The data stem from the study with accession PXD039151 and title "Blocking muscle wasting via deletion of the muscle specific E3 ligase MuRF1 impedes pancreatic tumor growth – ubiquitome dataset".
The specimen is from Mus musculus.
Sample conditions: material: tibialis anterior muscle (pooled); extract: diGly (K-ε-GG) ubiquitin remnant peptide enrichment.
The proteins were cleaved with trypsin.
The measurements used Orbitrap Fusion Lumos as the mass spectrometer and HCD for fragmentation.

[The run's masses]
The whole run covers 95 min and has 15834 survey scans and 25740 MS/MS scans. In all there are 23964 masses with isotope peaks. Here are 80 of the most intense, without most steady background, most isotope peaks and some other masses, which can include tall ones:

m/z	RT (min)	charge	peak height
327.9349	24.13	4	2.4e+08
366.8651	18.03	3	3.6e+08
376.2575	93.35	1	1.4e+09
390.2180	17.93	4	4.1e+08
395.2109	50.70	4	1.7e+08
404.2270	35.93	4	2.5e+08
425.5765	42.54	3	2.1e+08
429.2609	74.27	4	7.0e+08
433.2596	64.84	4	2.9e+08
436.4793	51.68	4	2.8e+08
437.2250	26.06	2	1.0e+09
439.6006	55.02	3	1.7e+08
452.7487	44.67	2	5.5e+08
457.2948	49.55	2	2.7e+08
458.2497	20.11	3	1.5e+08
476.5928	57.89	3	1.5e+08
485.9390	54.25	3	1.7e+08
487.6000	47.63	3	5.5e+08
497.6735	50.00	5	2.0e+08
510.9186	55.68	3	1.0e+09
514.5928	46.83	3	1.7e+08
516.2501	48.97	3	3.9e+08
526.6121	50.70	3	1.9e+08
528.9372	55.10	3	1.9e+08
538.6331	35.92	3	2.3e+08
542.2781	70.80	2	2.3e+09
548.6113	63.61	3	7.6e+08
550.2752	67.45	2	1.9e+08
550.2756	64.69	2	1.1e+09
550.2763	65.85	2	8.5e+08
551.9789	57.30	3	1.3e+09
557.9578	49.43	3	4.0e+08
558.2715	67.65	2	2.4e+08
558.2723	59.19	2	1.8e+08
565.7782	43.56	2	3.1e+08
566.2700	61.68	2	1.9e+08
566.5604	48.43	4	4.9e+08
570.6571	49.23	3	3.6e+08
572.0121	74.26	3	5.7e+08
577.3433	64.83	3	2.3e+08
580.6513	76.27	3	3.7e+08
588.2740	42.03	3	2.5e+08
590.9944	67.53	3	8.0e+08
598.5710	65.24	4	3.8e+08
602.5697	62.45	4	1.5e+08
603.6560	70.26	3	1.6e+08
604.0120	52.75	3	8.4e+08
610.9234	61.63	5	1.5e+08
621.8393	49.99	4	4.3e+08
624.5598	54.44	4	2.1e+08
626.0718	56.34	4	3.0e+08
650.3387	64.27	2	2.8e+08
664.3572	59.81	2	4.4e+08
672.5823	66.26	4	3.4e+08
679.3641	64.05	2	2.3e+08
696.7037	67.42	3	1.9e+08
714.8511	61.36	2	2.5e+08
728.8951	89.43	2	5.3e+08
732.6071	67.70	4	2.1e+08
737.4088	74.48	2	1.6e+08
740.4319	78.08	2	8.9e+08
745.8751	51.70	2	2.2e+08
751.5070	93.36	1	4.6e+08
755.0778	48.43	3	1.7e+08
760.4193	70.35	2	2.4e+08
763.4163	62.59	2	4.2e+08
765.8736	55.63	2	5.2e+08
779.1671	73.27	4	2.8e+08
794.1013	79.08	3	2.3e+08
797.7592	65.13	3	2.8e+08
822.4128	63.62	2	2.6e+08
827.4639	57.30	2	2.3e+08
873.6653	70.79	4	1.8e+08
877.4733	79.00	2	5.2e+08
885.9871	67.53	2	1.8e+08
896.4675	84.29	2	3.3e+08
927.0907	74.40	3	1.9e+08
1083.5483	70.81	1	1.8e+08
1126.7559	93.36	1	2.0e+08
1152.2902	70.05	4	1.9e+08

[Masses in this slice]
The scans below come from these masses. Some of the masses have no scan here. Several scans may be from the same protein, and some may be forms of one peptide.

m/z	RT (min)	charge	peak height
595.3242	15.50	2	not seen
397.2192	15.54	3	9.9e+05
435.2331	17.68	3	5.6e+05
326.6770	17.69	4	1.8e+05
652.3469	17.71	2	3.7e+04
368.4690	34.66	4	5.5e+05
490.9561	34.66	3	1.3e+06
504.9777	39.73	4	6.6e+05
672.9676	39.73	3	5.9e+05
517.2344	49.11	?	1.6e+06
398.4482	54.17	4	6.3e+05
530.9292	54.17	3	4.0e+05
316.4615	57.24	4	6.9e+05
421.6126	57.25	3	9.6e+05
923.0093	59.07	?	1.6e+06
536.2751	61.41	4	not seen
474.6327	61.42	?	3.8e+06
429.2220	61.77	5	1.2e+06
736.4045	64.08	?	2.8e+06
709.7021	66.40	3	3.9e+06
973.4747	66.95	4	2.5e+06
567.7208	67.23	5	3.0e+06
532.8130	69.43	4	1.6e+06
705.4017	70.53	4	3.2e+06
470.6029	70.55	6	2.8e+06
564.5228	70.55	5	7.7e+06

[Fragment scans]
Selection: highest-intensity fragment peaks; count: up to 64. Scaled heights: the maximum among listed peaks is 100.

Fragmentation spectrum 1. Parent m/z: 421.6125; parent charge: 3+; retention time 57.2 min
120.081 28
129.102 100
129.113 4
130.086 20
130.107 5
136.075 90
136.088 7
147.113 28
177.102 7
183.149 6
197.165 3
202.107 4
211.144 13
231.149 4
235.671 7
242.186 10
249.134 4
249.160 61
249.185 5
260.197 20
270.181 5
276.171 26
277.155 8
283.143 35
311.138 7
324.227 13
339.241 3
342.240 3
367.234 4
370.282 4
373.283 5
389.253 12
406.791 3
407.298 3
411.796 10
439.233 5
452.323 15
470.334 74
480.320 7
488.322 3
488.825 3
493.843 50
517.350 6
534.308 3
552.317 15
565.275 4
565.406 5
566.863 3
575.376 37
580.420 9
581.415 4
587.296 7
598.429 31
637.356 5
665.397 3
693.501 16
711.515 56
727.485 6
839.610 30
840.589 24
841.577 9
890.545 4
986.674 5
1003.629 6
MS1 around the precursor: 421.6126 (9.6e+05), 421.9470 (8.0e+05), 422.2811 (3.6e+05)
Putative peptide: LYFKIKPLLK
Reliability: 0.99
Annotated peaks: 120.08 (imm. F), 129.10 (y1-H2O), 130.09 (y1-NH3), 130.11 (y1-H2O 13C), 136.08 (imm. Y), 147.11 (y1), 183.15 (int PL-CO), 211.14 (int PL), 235.67 (y4(2+)), 242.19 (y2-H2O), 249.16 (a2), 260.20 (y2), 276.17 (int FK), 277.16 (b2), 283.14 (int YF-CO), 311.14 (int YF), 324.23 (int PLL), 339.24 (int IKP), 370.28 (int KIK), 373.28 (y3), 389.25 (int FKI), 411.80 (y7-NH3(2+)), 439.23 (int YFK), 452.32 (y4-H2O), 470.33 (y4), 493.84 (y8(2+)), 517.35 (int FKIK), 534.31 (b4-H2O), 552.32 (b4), 566.86 (y9-NH3(2+)), 575.38 (y9(2+)), 598.43 (y5), 665.40 (b5), 711.52 (y6), 839.61 (y7), 890.55 (b7), 986.67 (y8), 1003.63 (b8)

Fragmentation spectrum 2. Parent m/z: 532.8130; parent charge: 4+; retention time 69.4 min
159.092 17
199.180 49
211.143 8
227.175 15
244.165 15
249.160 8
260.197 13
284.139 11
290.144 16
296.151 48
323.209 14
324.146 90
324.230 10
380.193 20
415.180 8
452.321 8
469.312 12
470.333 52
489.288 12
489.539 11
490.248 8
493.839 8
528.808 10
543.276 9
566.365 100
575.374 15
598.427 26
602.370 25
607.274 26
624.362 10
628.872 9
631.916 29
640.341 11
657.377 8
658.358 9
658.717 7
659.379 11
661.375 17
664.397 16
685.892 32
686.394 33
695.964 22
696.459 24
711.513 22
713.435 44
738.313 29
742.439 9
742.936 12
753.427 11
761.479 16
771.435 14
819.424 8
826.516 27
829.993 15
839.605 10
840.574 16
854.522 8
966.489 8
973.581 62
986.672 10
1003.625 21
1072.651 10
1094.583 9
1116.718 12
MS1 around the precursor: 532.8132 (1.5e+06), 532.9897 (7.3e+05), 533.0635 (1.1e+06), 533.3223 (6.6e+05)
Compared with scan 1, the neutral mass is about 865.41 Da heavier. Recurring here: scan 1's y2, y4, y5, y6, y7, y8, y8(2+) and y9(2+).
Putative peptide: HWPWMKLYFKIKPLLK
Reliability: 0.99
Annotated peaks: 159.09 (imm. W), 260.20 (y2), 296.15 (a2), 324.15 (b2), 324.23 (int PLL), 415.18 (int PWM), 452.32 (y4-H2O), 470.33 (y4), 490.25 (b7(2+)), 493.84 (y8(2+)), 543.28 (int PWMK), 575.37 (y9(2+)), 598.43 (y5), 602.37 (y14(3+)), 607.27 (b4), 631.92 (y10(2+)), 661.38 (b15(3+)), 664.40 (y15(3+)), 695.96 (y11(2+)), 711.51 (y6), 738.31 (b5), 761.48 (y12(2+)), 819.42 (int PWMKLY), 839.61 (y7), 854.52 (y13(2+)), 986.67 (y8)

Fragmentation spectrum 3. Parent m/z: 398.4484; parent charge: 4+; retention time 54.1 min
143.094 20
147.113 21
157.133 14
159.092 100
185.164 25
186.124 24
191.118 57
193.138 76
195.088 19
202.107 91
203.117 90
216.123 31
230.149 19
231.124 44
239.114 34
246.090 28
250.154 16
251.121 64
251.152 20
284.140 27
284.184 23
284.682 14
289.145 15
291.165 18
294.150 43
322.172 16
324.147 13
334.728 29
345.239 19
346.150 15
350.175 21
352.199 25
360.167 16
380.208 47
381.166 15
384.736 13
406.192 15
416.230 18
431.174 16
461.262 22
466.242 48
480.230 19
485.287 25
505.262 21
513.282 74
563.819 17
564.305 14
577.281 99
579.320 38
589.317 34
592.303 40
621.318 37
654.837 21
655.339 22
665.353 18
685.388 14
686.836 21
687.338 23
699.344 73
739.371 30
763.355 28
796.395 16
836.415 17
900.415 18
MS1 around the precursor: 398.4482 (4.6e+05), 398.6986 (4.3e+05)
Putative peptide: AFMNVKHWPWM[+15.9949]K
Reliability: 0.99
Annotated peaks: 147.11 (y1), 159.09 (imm. W), 191.12 (a2), 230.15 (y2-CH4SO), 289.15 (y4(2+)), 294.15 (y2), 406.19 (b7-NH3(2+)), 416.23 (y3-CH4SO), 431.17 (int PWM[+15.9949]), 480.23 (y3), 513.28 (y4-CH4SO), 564.31 (y8(2+)), 577.28 (y4), 589.32 (y9-CH4SO(2+)), 621.32 (y9(2+)), 654.84 (y10-CH4SO(2+)), 655.34 (y10-CH4SO(2+) 13C), 686.84 (y10(2+)), 687.34 (y10(2+) 13C), 763.36 (y5), 900.42 (y6)

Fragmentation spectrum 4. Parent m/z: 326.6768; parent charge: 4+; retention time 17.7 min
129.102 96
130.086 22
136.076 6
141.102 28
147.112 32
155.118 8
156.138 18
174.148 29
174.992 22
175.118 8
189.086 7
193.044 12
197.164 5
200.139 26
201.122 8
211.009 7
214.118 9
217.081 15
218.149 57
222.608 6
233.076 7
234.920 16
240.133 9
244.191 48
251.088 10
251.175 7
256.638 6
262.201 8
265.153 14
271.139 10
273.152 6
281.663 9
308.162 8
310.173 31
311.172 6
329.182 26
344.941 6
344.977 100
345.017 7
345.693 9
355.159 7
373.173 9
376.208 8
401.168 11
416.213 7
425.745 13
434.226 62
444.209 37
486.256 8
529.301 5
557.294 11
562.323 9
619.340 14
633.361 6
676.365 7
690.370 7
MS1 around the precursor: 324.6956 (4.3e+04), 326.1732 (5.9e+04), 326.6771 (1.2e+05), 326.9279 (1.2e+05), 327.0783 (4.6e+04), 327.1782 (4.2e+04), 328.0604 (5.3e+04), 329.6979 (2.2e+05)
Putative peptide: AKEDLAK[+114.0429]SEAK
Reliability: 0.98
Annotated peaks: 129.10 (y1-H2O), 130.09 (y1-NH3), 147.11 (y1), 200.14 (b2), 201.12 (y2-NH3), 218.15 (y2), 222.61 (b4(2+)), 311.17 (b3-H2O), 329.18 (b3), 355.16 (int KED-H2O), 373.17 (int KED), 416.21 (y4-H2O), 434.23 (y4), 444.21 (b4), 486.26 (int KEDL), 529.30 (a5), 557.29 (b5), 676.37 (y5)

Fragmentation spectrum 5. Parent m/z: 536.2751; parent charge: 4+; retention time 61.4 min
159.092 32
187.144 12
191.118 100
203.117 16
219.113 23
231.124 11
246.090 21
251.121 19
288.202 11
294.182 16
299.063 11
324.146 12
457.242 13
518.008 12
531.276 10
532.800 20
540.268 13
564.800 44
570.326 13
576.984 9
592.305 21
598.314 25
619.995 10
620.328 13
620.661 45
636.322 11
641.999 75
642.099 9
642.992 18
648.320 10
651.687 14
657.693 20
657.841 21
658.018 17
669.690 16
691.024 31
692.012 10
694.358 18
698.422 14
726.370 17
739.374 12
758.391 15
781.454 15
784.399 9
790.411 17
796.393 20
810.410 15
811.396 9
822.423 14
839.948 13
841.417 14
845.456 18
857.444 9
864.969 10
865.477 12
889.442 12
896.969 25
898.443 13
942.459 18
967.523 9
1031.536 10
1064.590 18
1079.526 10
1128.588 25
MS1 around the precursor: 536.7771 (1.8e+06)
Compared with scan 3, the neutral mass is about 551.31 Da heavier. Moved by the same mass, divided by the ion's charge: that scan's y1 to 698.42 (y5 here), y2 to 845.46 (y6 here), y3 to 1031.54 (y7 here), y4 to 1128.59 (y8 here), y4(2+) to 564.80 (y8(2+) here).
Putative peptide: AFMNVKHWPWM[+15.9949]KLYFK
Reliability: 0.99
Annotated peaks: 159.09 (imm. W), 191.12 (a2), 219.11 (b2), 246.09 (int MN), 294.18 (y2), 324.15 (int HW), 457.24 (y3), 532.80 (y8-CH4SO(2+)), 564.80 (y8(2+)), 570.33 (y4), 598.31 (y13(3+)), 642.00 (y14(3+)), 657.84 (y9(2+)), 691.02 (y15(3+)), 698.42 (y5), 726.37 (y10(2+)), 781.45 (y6-CH4SO), 790.41 (y11(2+)), 810.41 (b7-H2O), 811.40 (b7-NH3), 839.95 (y12(2+)), 845.46 (y6), 864.97 (y13-CH4SO(2+)), 865.48 (y13-CH4SO(2+) 13C), 896.97 (y13(2+)), 1031.54 (y7), 1064.59 (y8-CH4SO), 1128.59 (y8)

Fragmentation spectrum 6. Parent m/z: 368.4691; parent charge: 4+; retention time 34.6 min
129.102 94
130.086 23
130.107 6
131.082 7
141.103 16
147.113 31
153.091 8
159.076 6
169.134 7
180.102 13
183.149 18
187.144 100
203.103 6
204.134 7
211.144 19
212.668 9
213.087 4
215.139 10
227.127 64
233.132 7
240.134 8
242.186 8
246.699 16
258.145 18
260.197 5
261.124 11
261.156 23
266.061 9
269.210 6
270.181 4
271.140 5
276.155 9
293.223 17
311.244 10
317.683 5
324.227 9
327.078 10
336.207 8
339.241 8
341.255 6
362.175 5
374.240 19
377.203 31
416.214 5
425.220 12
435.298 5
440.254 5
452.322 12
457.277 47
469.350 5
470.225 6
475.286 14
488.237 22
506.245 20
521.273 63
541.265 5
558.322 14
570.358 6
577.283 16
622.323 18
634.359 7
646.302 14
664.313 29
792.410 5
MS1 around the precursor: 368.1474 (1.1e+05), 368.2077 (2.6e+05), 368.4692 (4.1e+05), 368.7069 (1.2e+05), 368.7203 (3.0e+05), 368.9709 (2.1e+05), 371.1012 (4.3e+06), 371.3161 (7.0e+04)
Putative peptide: IKPLLK[+114.0429]SAETEK
Reliability: 0.85
Next best: IK[+114.0429]PLLKSAETEK, 0.10
Annotated peaks (best match): 129.10 (y1-H2O), 130.09 (y1-NH3), 130.11 (y1-H2O 13C), 147.11 (y1), 180.10 (y3-H2O(2+)), 242.19 (b2), 258.15 (y2-H2O), 276.16 (y2), 311.24 (a3), 324.23 (int PLL), 339.24 (b3), 377.20 (y3), 435.30 (b4-NH3), 452.32 (b4), 488.24 (y4-H2O), 506.25 (y4), 577.28 (y5), 646.30 (y6-H2O), 664.31 (y6)
Another precursor seems to contribute: TIM[+15.9949]IGGK, 2+, precursor 368.21. Ions: 204.13 (y2), 215.14 (b2), 261.16 (y3), 362.18 (b3), 374.24 (y4), 521.27 (y5), 634.36 (y6)

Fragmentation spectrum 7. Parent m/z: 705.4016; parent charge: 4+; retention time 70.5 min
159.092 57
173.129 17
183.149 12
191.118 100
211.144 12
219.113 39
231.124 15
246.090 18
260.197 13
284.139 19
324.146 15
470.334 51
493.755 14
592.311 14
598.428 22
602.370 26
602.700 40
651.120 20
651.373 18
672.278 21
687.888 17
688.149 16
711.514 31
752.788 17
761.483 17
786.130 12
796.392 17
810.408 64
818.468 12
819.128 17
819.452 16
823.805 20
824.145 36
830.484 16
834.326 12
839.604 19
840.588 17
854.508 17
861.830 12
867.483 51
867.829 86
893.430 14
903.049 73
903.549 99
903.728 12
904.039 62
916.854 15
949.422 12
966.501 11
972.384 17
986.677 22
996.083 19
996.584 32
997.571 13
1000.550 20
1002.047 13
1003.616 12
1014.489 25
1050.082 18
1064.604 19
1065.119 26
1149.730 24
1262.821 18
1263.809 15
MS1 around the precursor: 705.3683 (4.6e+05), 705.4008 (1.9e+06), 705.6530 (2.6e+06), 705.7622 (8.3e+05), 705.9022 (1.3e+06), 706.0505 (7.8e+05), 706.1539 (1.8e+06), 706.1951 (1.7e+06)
Relative to scan 2, the neutral mass is about 690.35 Da heavier. The peaks in common include that scan's y4, y5, y6, y7, y8, y12(2+), y13(2+) and y14(3+). Moved by the same mass: that scan's b2 to 1014.49 (b8 here).
Putative peptide: AFMNVKHWPWMKLYFKIKPLLK
Reliability: 0.99
Annotated peaks: 159.09 (imm. W), 183.15 (int PL-CO), 191.12 (a2), 211.14 (int PL), 219.11 (b2), 246.09 (int MN), 260.20 (y2), 284.14 (int WP), 324.15 (int HW), 470.33 (y4), 598.43 (y5), 602.37 (y14(3+)), 602.70 (y14(3+) 13C), 711.51 (y6), 752.79 (y17(3+)), 761.48 (y12(2+)), 810.41 (b7-H2O), 823.81 (y19(3+)), 824.15 (y19(3+) 13C), 839.60 (y7), 854.51 (y13(2+)), 867.48 (y20(3+)), 903.05 (y14(2+)), 903.55 (y14(2+) 13C), 986.68 (y8), 996.08 (y15(2+)), 996.58 (y15(2+) 13C), 1014.49 (b8), 1064.60 (y16(2+)), 1149.73 (y9), 1262.82 (y10)

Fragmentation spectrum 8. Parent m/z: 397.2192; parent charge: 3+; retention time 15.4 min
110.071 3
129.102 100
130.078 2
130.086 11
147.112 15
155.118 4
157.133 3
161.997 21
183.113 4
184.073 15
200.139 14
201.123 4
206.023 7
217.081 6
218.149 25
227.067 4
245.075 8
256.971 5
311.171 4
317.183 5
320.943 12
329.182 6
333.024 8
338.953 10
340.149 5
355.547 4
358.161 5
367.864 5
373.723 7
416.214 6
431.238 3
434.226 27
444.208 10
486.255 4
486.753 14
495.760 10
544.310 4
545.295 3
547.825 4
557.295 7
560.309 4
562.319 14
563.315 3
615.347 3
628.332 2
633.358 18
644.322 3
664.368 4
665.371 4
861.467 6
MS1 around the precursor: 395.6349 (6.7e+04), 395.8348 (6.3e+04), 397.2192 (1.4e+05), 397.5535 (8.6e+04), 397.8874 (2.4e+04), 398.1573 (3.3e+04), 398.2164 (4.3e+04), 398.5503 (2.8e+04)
Compared with scan 4, this peptide measures about 114.04 Da lighter. Recurring here: scan 4's b2, b3, b4, b5, y1, y2 and y4. Moved by the same mass: that scan's y5 to 562.32.
Putative peptide: AKEDLAKSEAK
Reliability: 0.99
Annotated peaks: 129.10 (y1-H2O), 130.09 (y1-NH3), 147.11 (y1), 183.11 (b2-NH3), 200.14 (b2), 201.12 (y2-NH3), 217.08 (int SE), 218.15 (y2), 227.07 (int ED-H2O), 245.08 (int ED), 311.17 (b3-H2O), 317.18 (y6(2+)), 329.18 (b3), 340.15 (int EDL-H2O), 358.16 (int EDL), 373.72 (y7(2+)), 416.21 (y4-H2O), 431.24 (y8(2+)), 434.23 (y4), 444.21 (b4), 486.26 (int KEDL), 486.75 (b9(2+)), 495.76 (y9(2+)), 544.31 (y5-H2O), 545.30 (y5-NH3), 557.30 (b5), 562.32 (y5), 615.35 (y6-H2O), 628.33 (b6), 633.36 (y6), 861.47 (y8)

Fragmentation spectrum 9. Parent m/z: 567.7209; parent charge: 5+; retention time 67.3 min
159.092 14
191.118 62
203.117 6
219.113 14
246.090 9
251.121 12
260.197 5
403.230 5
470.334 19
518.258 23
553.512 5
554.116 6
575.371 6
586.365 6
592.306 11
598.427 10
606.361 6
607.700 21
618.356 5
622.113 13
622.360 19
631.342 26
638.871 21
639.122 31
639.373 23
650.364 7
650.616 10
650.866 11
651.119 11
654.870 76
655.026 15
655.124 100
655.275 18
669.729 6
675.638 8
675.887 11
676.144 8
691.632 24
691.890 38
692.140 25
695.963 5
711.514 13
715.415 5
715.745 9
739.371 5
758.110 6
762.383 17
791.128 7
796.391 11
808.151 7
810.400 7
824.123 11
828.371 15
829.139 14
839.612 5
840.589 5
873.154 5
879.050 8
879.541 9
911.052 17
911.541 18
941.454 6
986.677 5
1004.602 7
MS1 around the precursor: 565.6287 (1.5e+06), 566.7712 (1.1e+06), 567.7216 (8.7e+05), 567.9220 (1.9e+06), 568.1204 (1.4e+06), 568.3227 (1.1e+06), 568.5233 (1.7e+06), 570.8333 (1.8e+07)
Relative to scan 7, the neutral mass is about 15.99 Da heavier. Recurring here: scan 7's b2, y2, y4, y5, y6, y7 and y8. Moved by the same mass, divided by the ion's charge: that scan's y14(2+) to 911.05, y14(3+) to 607.70, y17(3+) to 758.11, y19(3+) to 829.14.
Putative peptide: AFMNVKHWPWM[+15.9949]KLYFKIKPLLK
Reliability: 0.95
Annotated peaks: 159.09 (imm. W), 191.12 (a2), 219.11 (b2), 260.20 (y2), 470.33 (y4), 553.51 (y21(5+)), 575.37 (y9(2+)), 598.43 (y5), 607.70 (y14(3+)), 669.73 (y15(3+)), 695.96 (y11(2+)), 711.51 (y6), 715.42 (y16(3+)), 715.75 (y16(3+) 13C), 758.11 (y17(3+)), 791.13 (y18(3+)), 810.40 (b7-H2O), 829.14 (y19(3+)), 839.61 (y7), 879.05 (y14-CH4SO(2+)), 911.05 (y14(2+)), 986.68 (y8)

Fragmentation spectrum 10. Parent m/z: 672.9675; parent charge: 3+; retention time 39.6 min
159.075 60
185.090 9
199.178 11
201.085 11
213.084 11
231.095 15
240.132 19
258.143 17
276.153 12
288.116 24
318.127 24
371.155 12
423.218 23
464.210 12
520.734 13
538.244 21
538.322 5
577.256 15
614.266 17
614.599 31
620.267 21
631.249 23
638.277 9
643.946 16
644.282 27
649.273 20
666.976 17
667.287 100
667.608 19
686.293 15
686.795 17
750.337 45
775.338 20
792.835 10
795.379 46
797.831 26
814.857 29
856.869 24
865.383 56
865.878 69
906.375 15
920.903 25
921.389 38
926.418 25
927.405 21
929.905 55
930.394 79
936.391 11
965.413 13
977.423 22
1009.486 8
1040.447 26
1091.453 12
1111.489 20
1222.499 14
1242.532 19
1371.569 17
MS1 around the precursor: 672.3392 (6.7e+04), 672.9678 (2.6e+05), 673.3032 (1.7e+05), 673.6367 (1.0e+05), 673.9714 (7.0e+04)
Putative peptide: SAETEKEMANMKEDFEK
Reliability: 0.99
Annotated peaks: 159.08 (b2), 201.09 (int AE), 213.08 (int ET-H2O), 231.10 (int ET), 258.14 (y2-H2O), 276.15 (y2), 288.12 (b3), 371.16 (b4-H2O), 423.22 (y3), 520.73 (y8(2+)), 538.24 (y4), 577.26 (y14(3+)), 620.27 (y15(3+)), 643.95 (y16(3+)), 644.28 (y16(3+) 13C), 649.27 (y5-H2O), 667.29 (y5), 686.29 (y11(2+)), 686.80 (y11(2+) 13C), 750.34 (y12(2+)), 775.34 (b7), 795.38 (y6), 797.83 (b14(2+)), 814.86 (y13(2+)), 856.87 (y14-NH3(2+)), 865.38 (y14(2+)), 865.88 (y14(2+) 13C), 906.38 (b8), 920.90 (y15-H2O(2+)), 921.39 (y15-NH3(2+)), 926.42 (y7), 929.91 (y15(2+)), 965.41 (y16(2+)), 977.42 (b9), 1040.45 (y8), 1091.45 (b10), 1111.49 (y9), 1222.50 (b11), 1242.53 (y10), 1371.57 (y11)

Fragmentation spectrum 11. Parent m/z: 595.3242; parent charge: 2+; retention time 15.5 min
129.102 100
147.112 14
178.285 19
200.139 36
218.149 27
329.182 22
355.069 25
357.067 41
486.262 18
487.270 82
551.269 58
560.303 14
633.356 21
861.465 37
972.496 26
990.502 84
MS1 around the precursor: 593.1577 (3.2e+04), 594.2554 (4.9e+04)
The same neutral mass as scan 8, at another charge and at about the same time. Recurring here: scan 8's b2, b3, y1, y2, y6 and y8.
Putative peptide: AKEDLAKSEAK
Reliability: 0.99
Annotated peaks: 129.10 (y1-H2O), 147.11 (y1), 200.14 (b2), 218.15 (y2), 329.18 (b3), 633.36 (y6), 861.47 (y8), 972.50 (b9), 990.50 (y9)

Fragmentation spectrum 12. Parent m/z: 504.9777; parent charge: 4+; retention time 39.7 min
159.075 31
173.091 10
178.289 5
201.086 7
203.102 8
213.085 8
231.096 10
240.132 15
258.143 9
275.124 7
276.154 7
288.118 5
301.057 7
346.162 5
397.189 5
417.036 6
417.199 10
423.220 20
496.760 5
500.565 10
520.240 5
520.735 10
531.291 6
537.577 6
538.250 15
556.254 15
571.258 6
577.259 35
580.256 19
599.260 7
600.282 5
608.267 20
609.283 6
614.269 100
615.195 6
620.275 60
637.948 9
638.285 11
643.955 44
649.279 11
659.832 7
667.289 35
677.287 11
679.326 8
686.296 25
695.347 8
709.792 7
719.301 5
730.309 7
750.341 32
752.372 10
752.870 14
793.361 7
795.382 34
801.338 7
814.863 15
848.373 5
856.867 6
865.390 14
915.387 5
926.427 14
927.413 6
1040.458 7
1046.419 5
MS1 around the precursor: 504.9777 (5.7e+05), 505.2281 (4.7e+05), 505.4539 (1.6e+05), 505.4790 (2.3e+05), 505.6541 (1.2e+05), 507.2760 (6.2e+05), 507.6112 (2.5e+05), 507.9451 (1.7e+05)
The same neutral mass as scan 10, in a different charge state and at about the same time. The peaks in common include that scan's y8(2+), y11(2+), y12(2+), y13(2+), y14(2+), y14(3+), y15(3+) and y16(3+).
Putative peptide: SAETEKEMANMKEDFEK
Reliability: 0.99
Annotated peaks: 159.08 (b2), 173.09 (int AE-CO), 201.09 (int AE), 203.10 (int ET-CO), 213.09 (int ET-H2O), 231.10 (int ET), 258.14 (y2-H2O), 276.15 (y2), 288.12 (b3), 423.22 (y3), 500.57 (y12(3+)), 520.24 (y4-H2O), 520.74 (y8(2+)), 538.25 (y4), 556.25 (y9(2+)), 577.26 (y14(3+)), 620.28 (y15(3+)), 643.96 (y16(3+)), 649.28 (y5-H2O), 667.29 (y5), 677.29 (y11-H2O(2+)), 686.30 (y11(2+)), 750.34 (y12(2+)), 795.38 (y6), 814.86 (y13(2+)), 856.87 (y14-NH3(2+)), 865.39 (y14(2+)), 926.43 (y7), 1040.46 (y8)

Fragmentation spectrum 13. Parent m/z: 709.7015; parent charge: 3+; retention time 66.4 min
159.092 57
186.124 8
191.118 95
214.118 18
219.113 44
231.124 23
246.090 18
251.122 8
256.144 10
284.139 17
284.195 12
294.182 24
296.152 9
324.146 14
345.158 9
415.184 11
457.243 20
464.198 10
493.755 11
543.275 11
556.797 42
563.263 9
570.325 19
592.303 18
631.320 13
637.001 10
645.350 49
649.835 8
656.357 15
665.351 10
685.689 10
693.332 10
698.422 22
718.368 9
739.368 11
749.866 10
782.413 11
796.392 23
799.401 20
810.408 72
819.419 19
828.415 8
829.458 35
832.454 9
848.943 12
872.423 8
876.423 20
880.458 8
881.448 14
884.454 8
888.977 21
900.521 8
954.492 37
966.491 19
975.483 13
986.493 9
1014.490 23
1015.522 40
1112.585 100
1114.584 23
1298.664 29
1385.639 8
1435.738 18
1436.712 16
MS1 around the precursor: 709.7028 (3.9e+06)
Putative peptide: AFMNVKHWPWMKLYFK as its M+1 isotope
Reliability: 0.99
Annotated peaks: 159.09 (imm. W), 186.12 (int NV-CO), 191.12 (a2), 214.12 (int NV), 219.11 (b2), 246.09 (int MN), 256.14 (int WP-CO), 284.14 (int WP), 294.18 (y2), 324.15 (int HW), 345.16 (int MNV), 457.24 (y3), 464.20 (b4), 543.28 (int PWMK), 556.80 (y8(2+)), 563.26 (b5), 570.33 (y4), 649.84 (y9(2+)), 656.36 (int PWMKL), 685.69 (y15(3+)), 698.42 (y5), 718.37 (y10(2+)), 782.41 (y11(2+)), 810.41 (b7-H2O), 819.42 (int PWMKLY), 828.42 (b7), 829.46 (y6), 880.46 (y13-NH3(2+)), 888.98 (y13(2+)), 954.49 (y14(2+)), 986.49 (a8), 1014.49 (b8), 1112.59 (y8), 1298.66 (y9), 1435.74 (y10)

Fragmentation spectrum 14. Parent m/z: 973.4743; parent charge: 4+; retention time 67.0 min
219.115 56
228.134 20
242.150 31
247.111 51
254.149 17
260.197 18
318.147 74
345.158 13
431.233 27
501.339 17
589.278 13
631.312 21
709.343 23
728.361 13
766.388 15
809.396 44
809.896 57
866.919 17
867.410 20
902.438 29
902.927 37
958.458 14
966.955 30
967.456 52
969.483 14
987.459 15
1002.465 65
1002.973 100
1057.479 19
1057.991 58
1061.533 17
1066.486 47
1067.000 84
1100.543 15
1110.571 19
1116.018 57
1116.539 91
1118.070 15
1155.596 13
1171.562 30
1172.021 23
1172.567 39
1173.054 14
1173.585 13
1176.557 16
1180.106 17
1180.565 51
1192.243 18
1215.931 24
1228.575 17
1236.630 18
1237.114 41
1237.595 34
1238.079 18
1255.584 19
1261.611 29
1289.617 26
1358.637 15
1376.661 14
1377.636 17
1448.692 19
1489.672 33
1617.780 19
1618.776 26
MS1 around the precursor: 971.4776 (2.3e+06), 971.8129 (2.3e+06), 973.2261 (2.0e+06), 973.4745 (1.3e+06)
Putative peptide: M[+15.9949]VALMQEKNDLQLQVQ[+0.9840]AEADGLADAEERC[+57.0215]DQLIK as its M+1 isotope
Reliability: 0.45
Next best: M[+15.9949]VALMQEKNDLQLQ[+0.9840]VQAEADGLADAEERC[+57.0215]DQLIK as its M+1 isotope, 0.30; M[+15.9949]VALMQEKNDLQLQVQAEADGLADAEERC[+57.0215]DQLIK as its M+2 isotope, 0.15
Annotated peaks (best match): 219.12 (a2), 228.13 (int QV), 242.15 (int LQ), 247.11 (b2), 254.15 (b3-CH4SO), 260.20 (y2), 318.15 (b3), 431.23 (b4), 501.34 (y4), 631.31 (y10(2+)), 709.34 (b12(2+)), 809.40 (y14(2+)), 809.90 (y14(2+) 13C), 866.92 (y15(2+)), 902.44 (y16(2+)), 958.46 (y17-NH3(2+)), 966.96 (y17(2+)), 967.46 (y17(2+) 13C), 1002.47 (y18(2+)), 1002.97 (y18(2+) 13C), 1057.99 (y19-H2O(2+)), 1061.53 (b9), 1067.00 (y19(2+)), 1116.54 (y20(2+)), 1171.56 (y21-H2O(2+)), 1172.02 (y21-NH3(2+)), 1172.57 (y9-H2O), 1176.56 (b10), 1180.57 (y21(2+)), 1228.58 (y22-NH3(2+)), 1237.11 (y22(2+)), 1261.61 (y10), 1289.62 (b11), 1358.64 (y11-H2O), 1376.66 (y11), 1617.78 (y14), 1618.78 (y14 13C)

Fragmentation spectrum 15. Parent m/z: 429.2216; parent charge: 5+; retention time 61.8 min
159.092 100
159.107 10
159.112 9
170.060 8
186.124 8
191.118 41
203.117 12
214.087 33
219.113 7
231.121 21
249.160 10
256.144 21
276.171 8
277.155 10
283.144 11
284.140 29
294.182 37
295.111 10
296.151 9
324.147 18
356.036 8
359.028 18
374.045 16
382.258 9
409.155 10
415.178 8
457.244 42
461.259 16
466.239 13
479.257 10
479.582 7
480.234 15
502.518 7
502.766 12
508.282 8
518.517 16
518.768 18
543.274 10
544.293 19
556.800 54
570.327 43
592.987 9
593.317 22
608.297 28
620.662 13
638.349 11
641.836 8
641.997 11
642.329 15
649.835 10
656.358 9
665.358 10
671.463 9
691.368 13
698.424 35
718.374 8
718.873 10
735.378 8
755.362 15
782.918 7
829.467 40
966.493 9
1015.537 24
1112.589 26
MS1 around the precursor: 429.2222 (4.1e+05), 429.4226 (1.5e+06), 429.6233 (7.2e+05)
Same neutral mass as scan 5, at another charge and at about the same time. A modification may sit on another residue here, which would move the fragments between the two sites. Shared peaks include scan 5's b2, y2, y3, y4, y5 and y14(3+).
Putative peptide: AFM[+15.9949]NVKHWPWMKLYFK
Reliability: 0.99
Annotated peaks: 159.09 (imm. W), 191.12 (a2), 219.11 (b2), 256.14 (int WP-CO), 276.17 (y2-H2O), 277.16 (y6(3+)), 284.14 (int WP), 294.18 (y2), 295.11 (int FM[+15.9949]), 296.15 (int HW-CO), 324.15 (int HW), 409.16 (int FM[+15.9949]N), 415.18 (int PWM), 457.24 (y3), 479.26 (y10(3+)), 508.28 (y7(2+)), 543.27 (int PWMK), 556.80 (y8(2+)), 570.33 (y4), 592.99 (y13(3+)), 642.00 (y14(3+)), 642.33 (y14(3+) 13C), 649.84 (y9(2+)), 656.36 (int PWMKL), 698.42 (y5), 718.37 (y10(2+)), 718.87 (y10(2+) 13C), 829.47 (y6), 966.49 (b8-CH4SO), 1015.54 (y7), 1112.59 (y8)

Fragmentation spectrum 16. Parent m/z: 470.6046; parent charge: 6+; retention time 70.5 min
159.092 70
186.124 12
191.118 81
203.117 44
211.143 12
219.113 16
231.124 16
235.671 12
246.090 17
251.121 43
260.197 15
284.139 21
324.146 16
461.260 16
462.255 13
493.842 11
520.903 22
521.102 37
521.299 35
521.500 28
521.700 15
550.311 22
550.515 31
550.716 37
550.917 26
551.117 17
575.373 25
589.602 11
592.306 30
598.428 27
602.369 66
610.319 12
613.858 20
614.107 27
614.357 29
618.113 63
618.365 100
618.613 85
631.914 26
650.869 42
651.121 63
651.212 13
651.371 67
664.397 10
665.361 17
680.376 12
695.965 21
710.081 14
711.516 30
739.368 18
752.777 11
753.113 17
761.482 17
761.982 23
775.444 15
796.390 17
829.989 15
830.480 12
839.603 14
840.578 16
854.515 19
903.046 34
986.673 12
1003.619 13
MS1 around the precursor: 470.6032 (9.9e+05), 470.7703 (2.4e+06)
The same neutral mass as scan 7, at another charge and at about the same time. The peaks in common include that scan's y6, y7, y8, y12(2+), y13(2+), y14(2+), y14(3+) and y17(3+).
Putative peptide: AFMNVKHWPWMKLYFKIKPLLK
Reliability: 0.99
Annotated peaks: 159.09 (imm. W), 191.12 (a2), 219.11 (b2), 235.67 (y4(2+)), 260.20 (y2), 493.84 (y8(2+)), 575.37 (y9(2+)), 598.43 (y5), 602.37 (y14(3+)), 631.91 (y10(2+)), 664.40 (y15(3+)), 695.97 (y11(2+)), 710.08 (y16(3+)), 711.52 (y6), 752.78 (y17(3+)), 753.11 (y17(3+) 13C), 761.48 (y12(2+)), 761.98 (y12(2+) 13C), 839.60 (y7), 854.52 (y13(2+)), 903.05 (y14(2+)), 986.67 (y8)

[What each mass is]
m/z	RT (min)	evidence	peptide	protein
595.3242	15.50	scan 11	AKEDLAKSEAK	Myh4
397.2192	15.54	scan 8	AKEDLAKSEAK	Myh4
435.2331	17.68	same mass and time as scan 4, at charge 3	AKEDLAK[+114.0429]SEAK	Myh4
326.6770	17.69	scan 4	AKEDLAK[+114.0429]SEAK	Myh4
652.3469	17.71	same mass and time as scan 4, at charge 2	AKEDLAK[+114.0429]SEAK	Myh4
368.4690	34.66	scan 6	IKPLLK[+114.0429]SAETEK (site uncertain)	Myh4 (or a close relative)
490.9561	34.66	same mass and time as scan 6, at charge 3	IKPLLK[+114.0429]SAETEK (site uncertain)	Myh4 (or a close relative)
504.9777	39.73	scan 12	SAETEKEMANMKEDFEK	Myh4
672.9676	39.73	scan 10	SAETEKEMANMKEDFEK	Myh4
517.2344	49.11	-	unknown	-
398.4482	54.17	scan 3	AFMNVKHWPWM[+15.9949]K	Myh4 (or a close relative)
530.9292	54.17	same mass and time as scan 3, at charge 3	AFMNVKHWPWM[+15.9949]K	Myh4 (or a close relative)
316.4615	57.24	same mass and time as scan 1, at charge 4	LYFKIKPLLK	Myh4 (or a close relative)
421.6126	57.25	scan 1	LYFKIKPLLK	Myh4 (or a close relative)
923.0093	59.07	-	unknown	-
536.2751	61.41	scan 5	AFMNVKHWPWM[+15.9949]KLYFK	Myh4 (or a close relative)
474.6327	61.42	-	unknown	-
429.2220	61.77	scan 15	AFM[+15.9949]NVKHWPWMKLYFK	Myh4 (or a close relative)
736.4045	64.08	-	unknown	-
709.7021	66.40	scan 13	AFMNVKHWPWMKLYFK as its M+1 isotope	Myh4 (or a close relative)
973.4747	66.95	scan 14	M[+15.9949]VALMQEKNDLQLQVQ[+0.9840]AEADGLADAEERC[+57.0215]DQLIK as its M+1 isotope (uncertain)	Myh4
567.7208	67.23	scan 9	AFMNVKHWPWM[+15.9949]KLYFKIKPLLK	Myh4 (or a close relative)
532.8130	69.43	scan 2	HWPWMKLYFKIKPLLK	Myh4 (or a close relative)
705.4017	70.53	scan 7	AFMNVKHWPWMKLYFKIKPLLK	Myh4 (or a close relative)
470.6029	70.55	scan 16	AFMNVKHWPWMKLYFKIKPLLK	Myh4 (or a close relative)
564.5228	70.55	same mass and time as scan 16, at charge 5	AFMNVKHWPWMKLYFKIKPLLK	Myh4 (or a close relative)

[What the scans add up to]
- Scans 1, 2, 3, 4, 5, 6, 7, 8, 9, 10, 11, 12, 13, 14, 15 and 16: 9 peptides of Myosin-4 (Myh4, Q5SX39). These scans cover residues 824-873 and 881-914 of its 1939 residues. 6 of the peptides could also come from a close relative.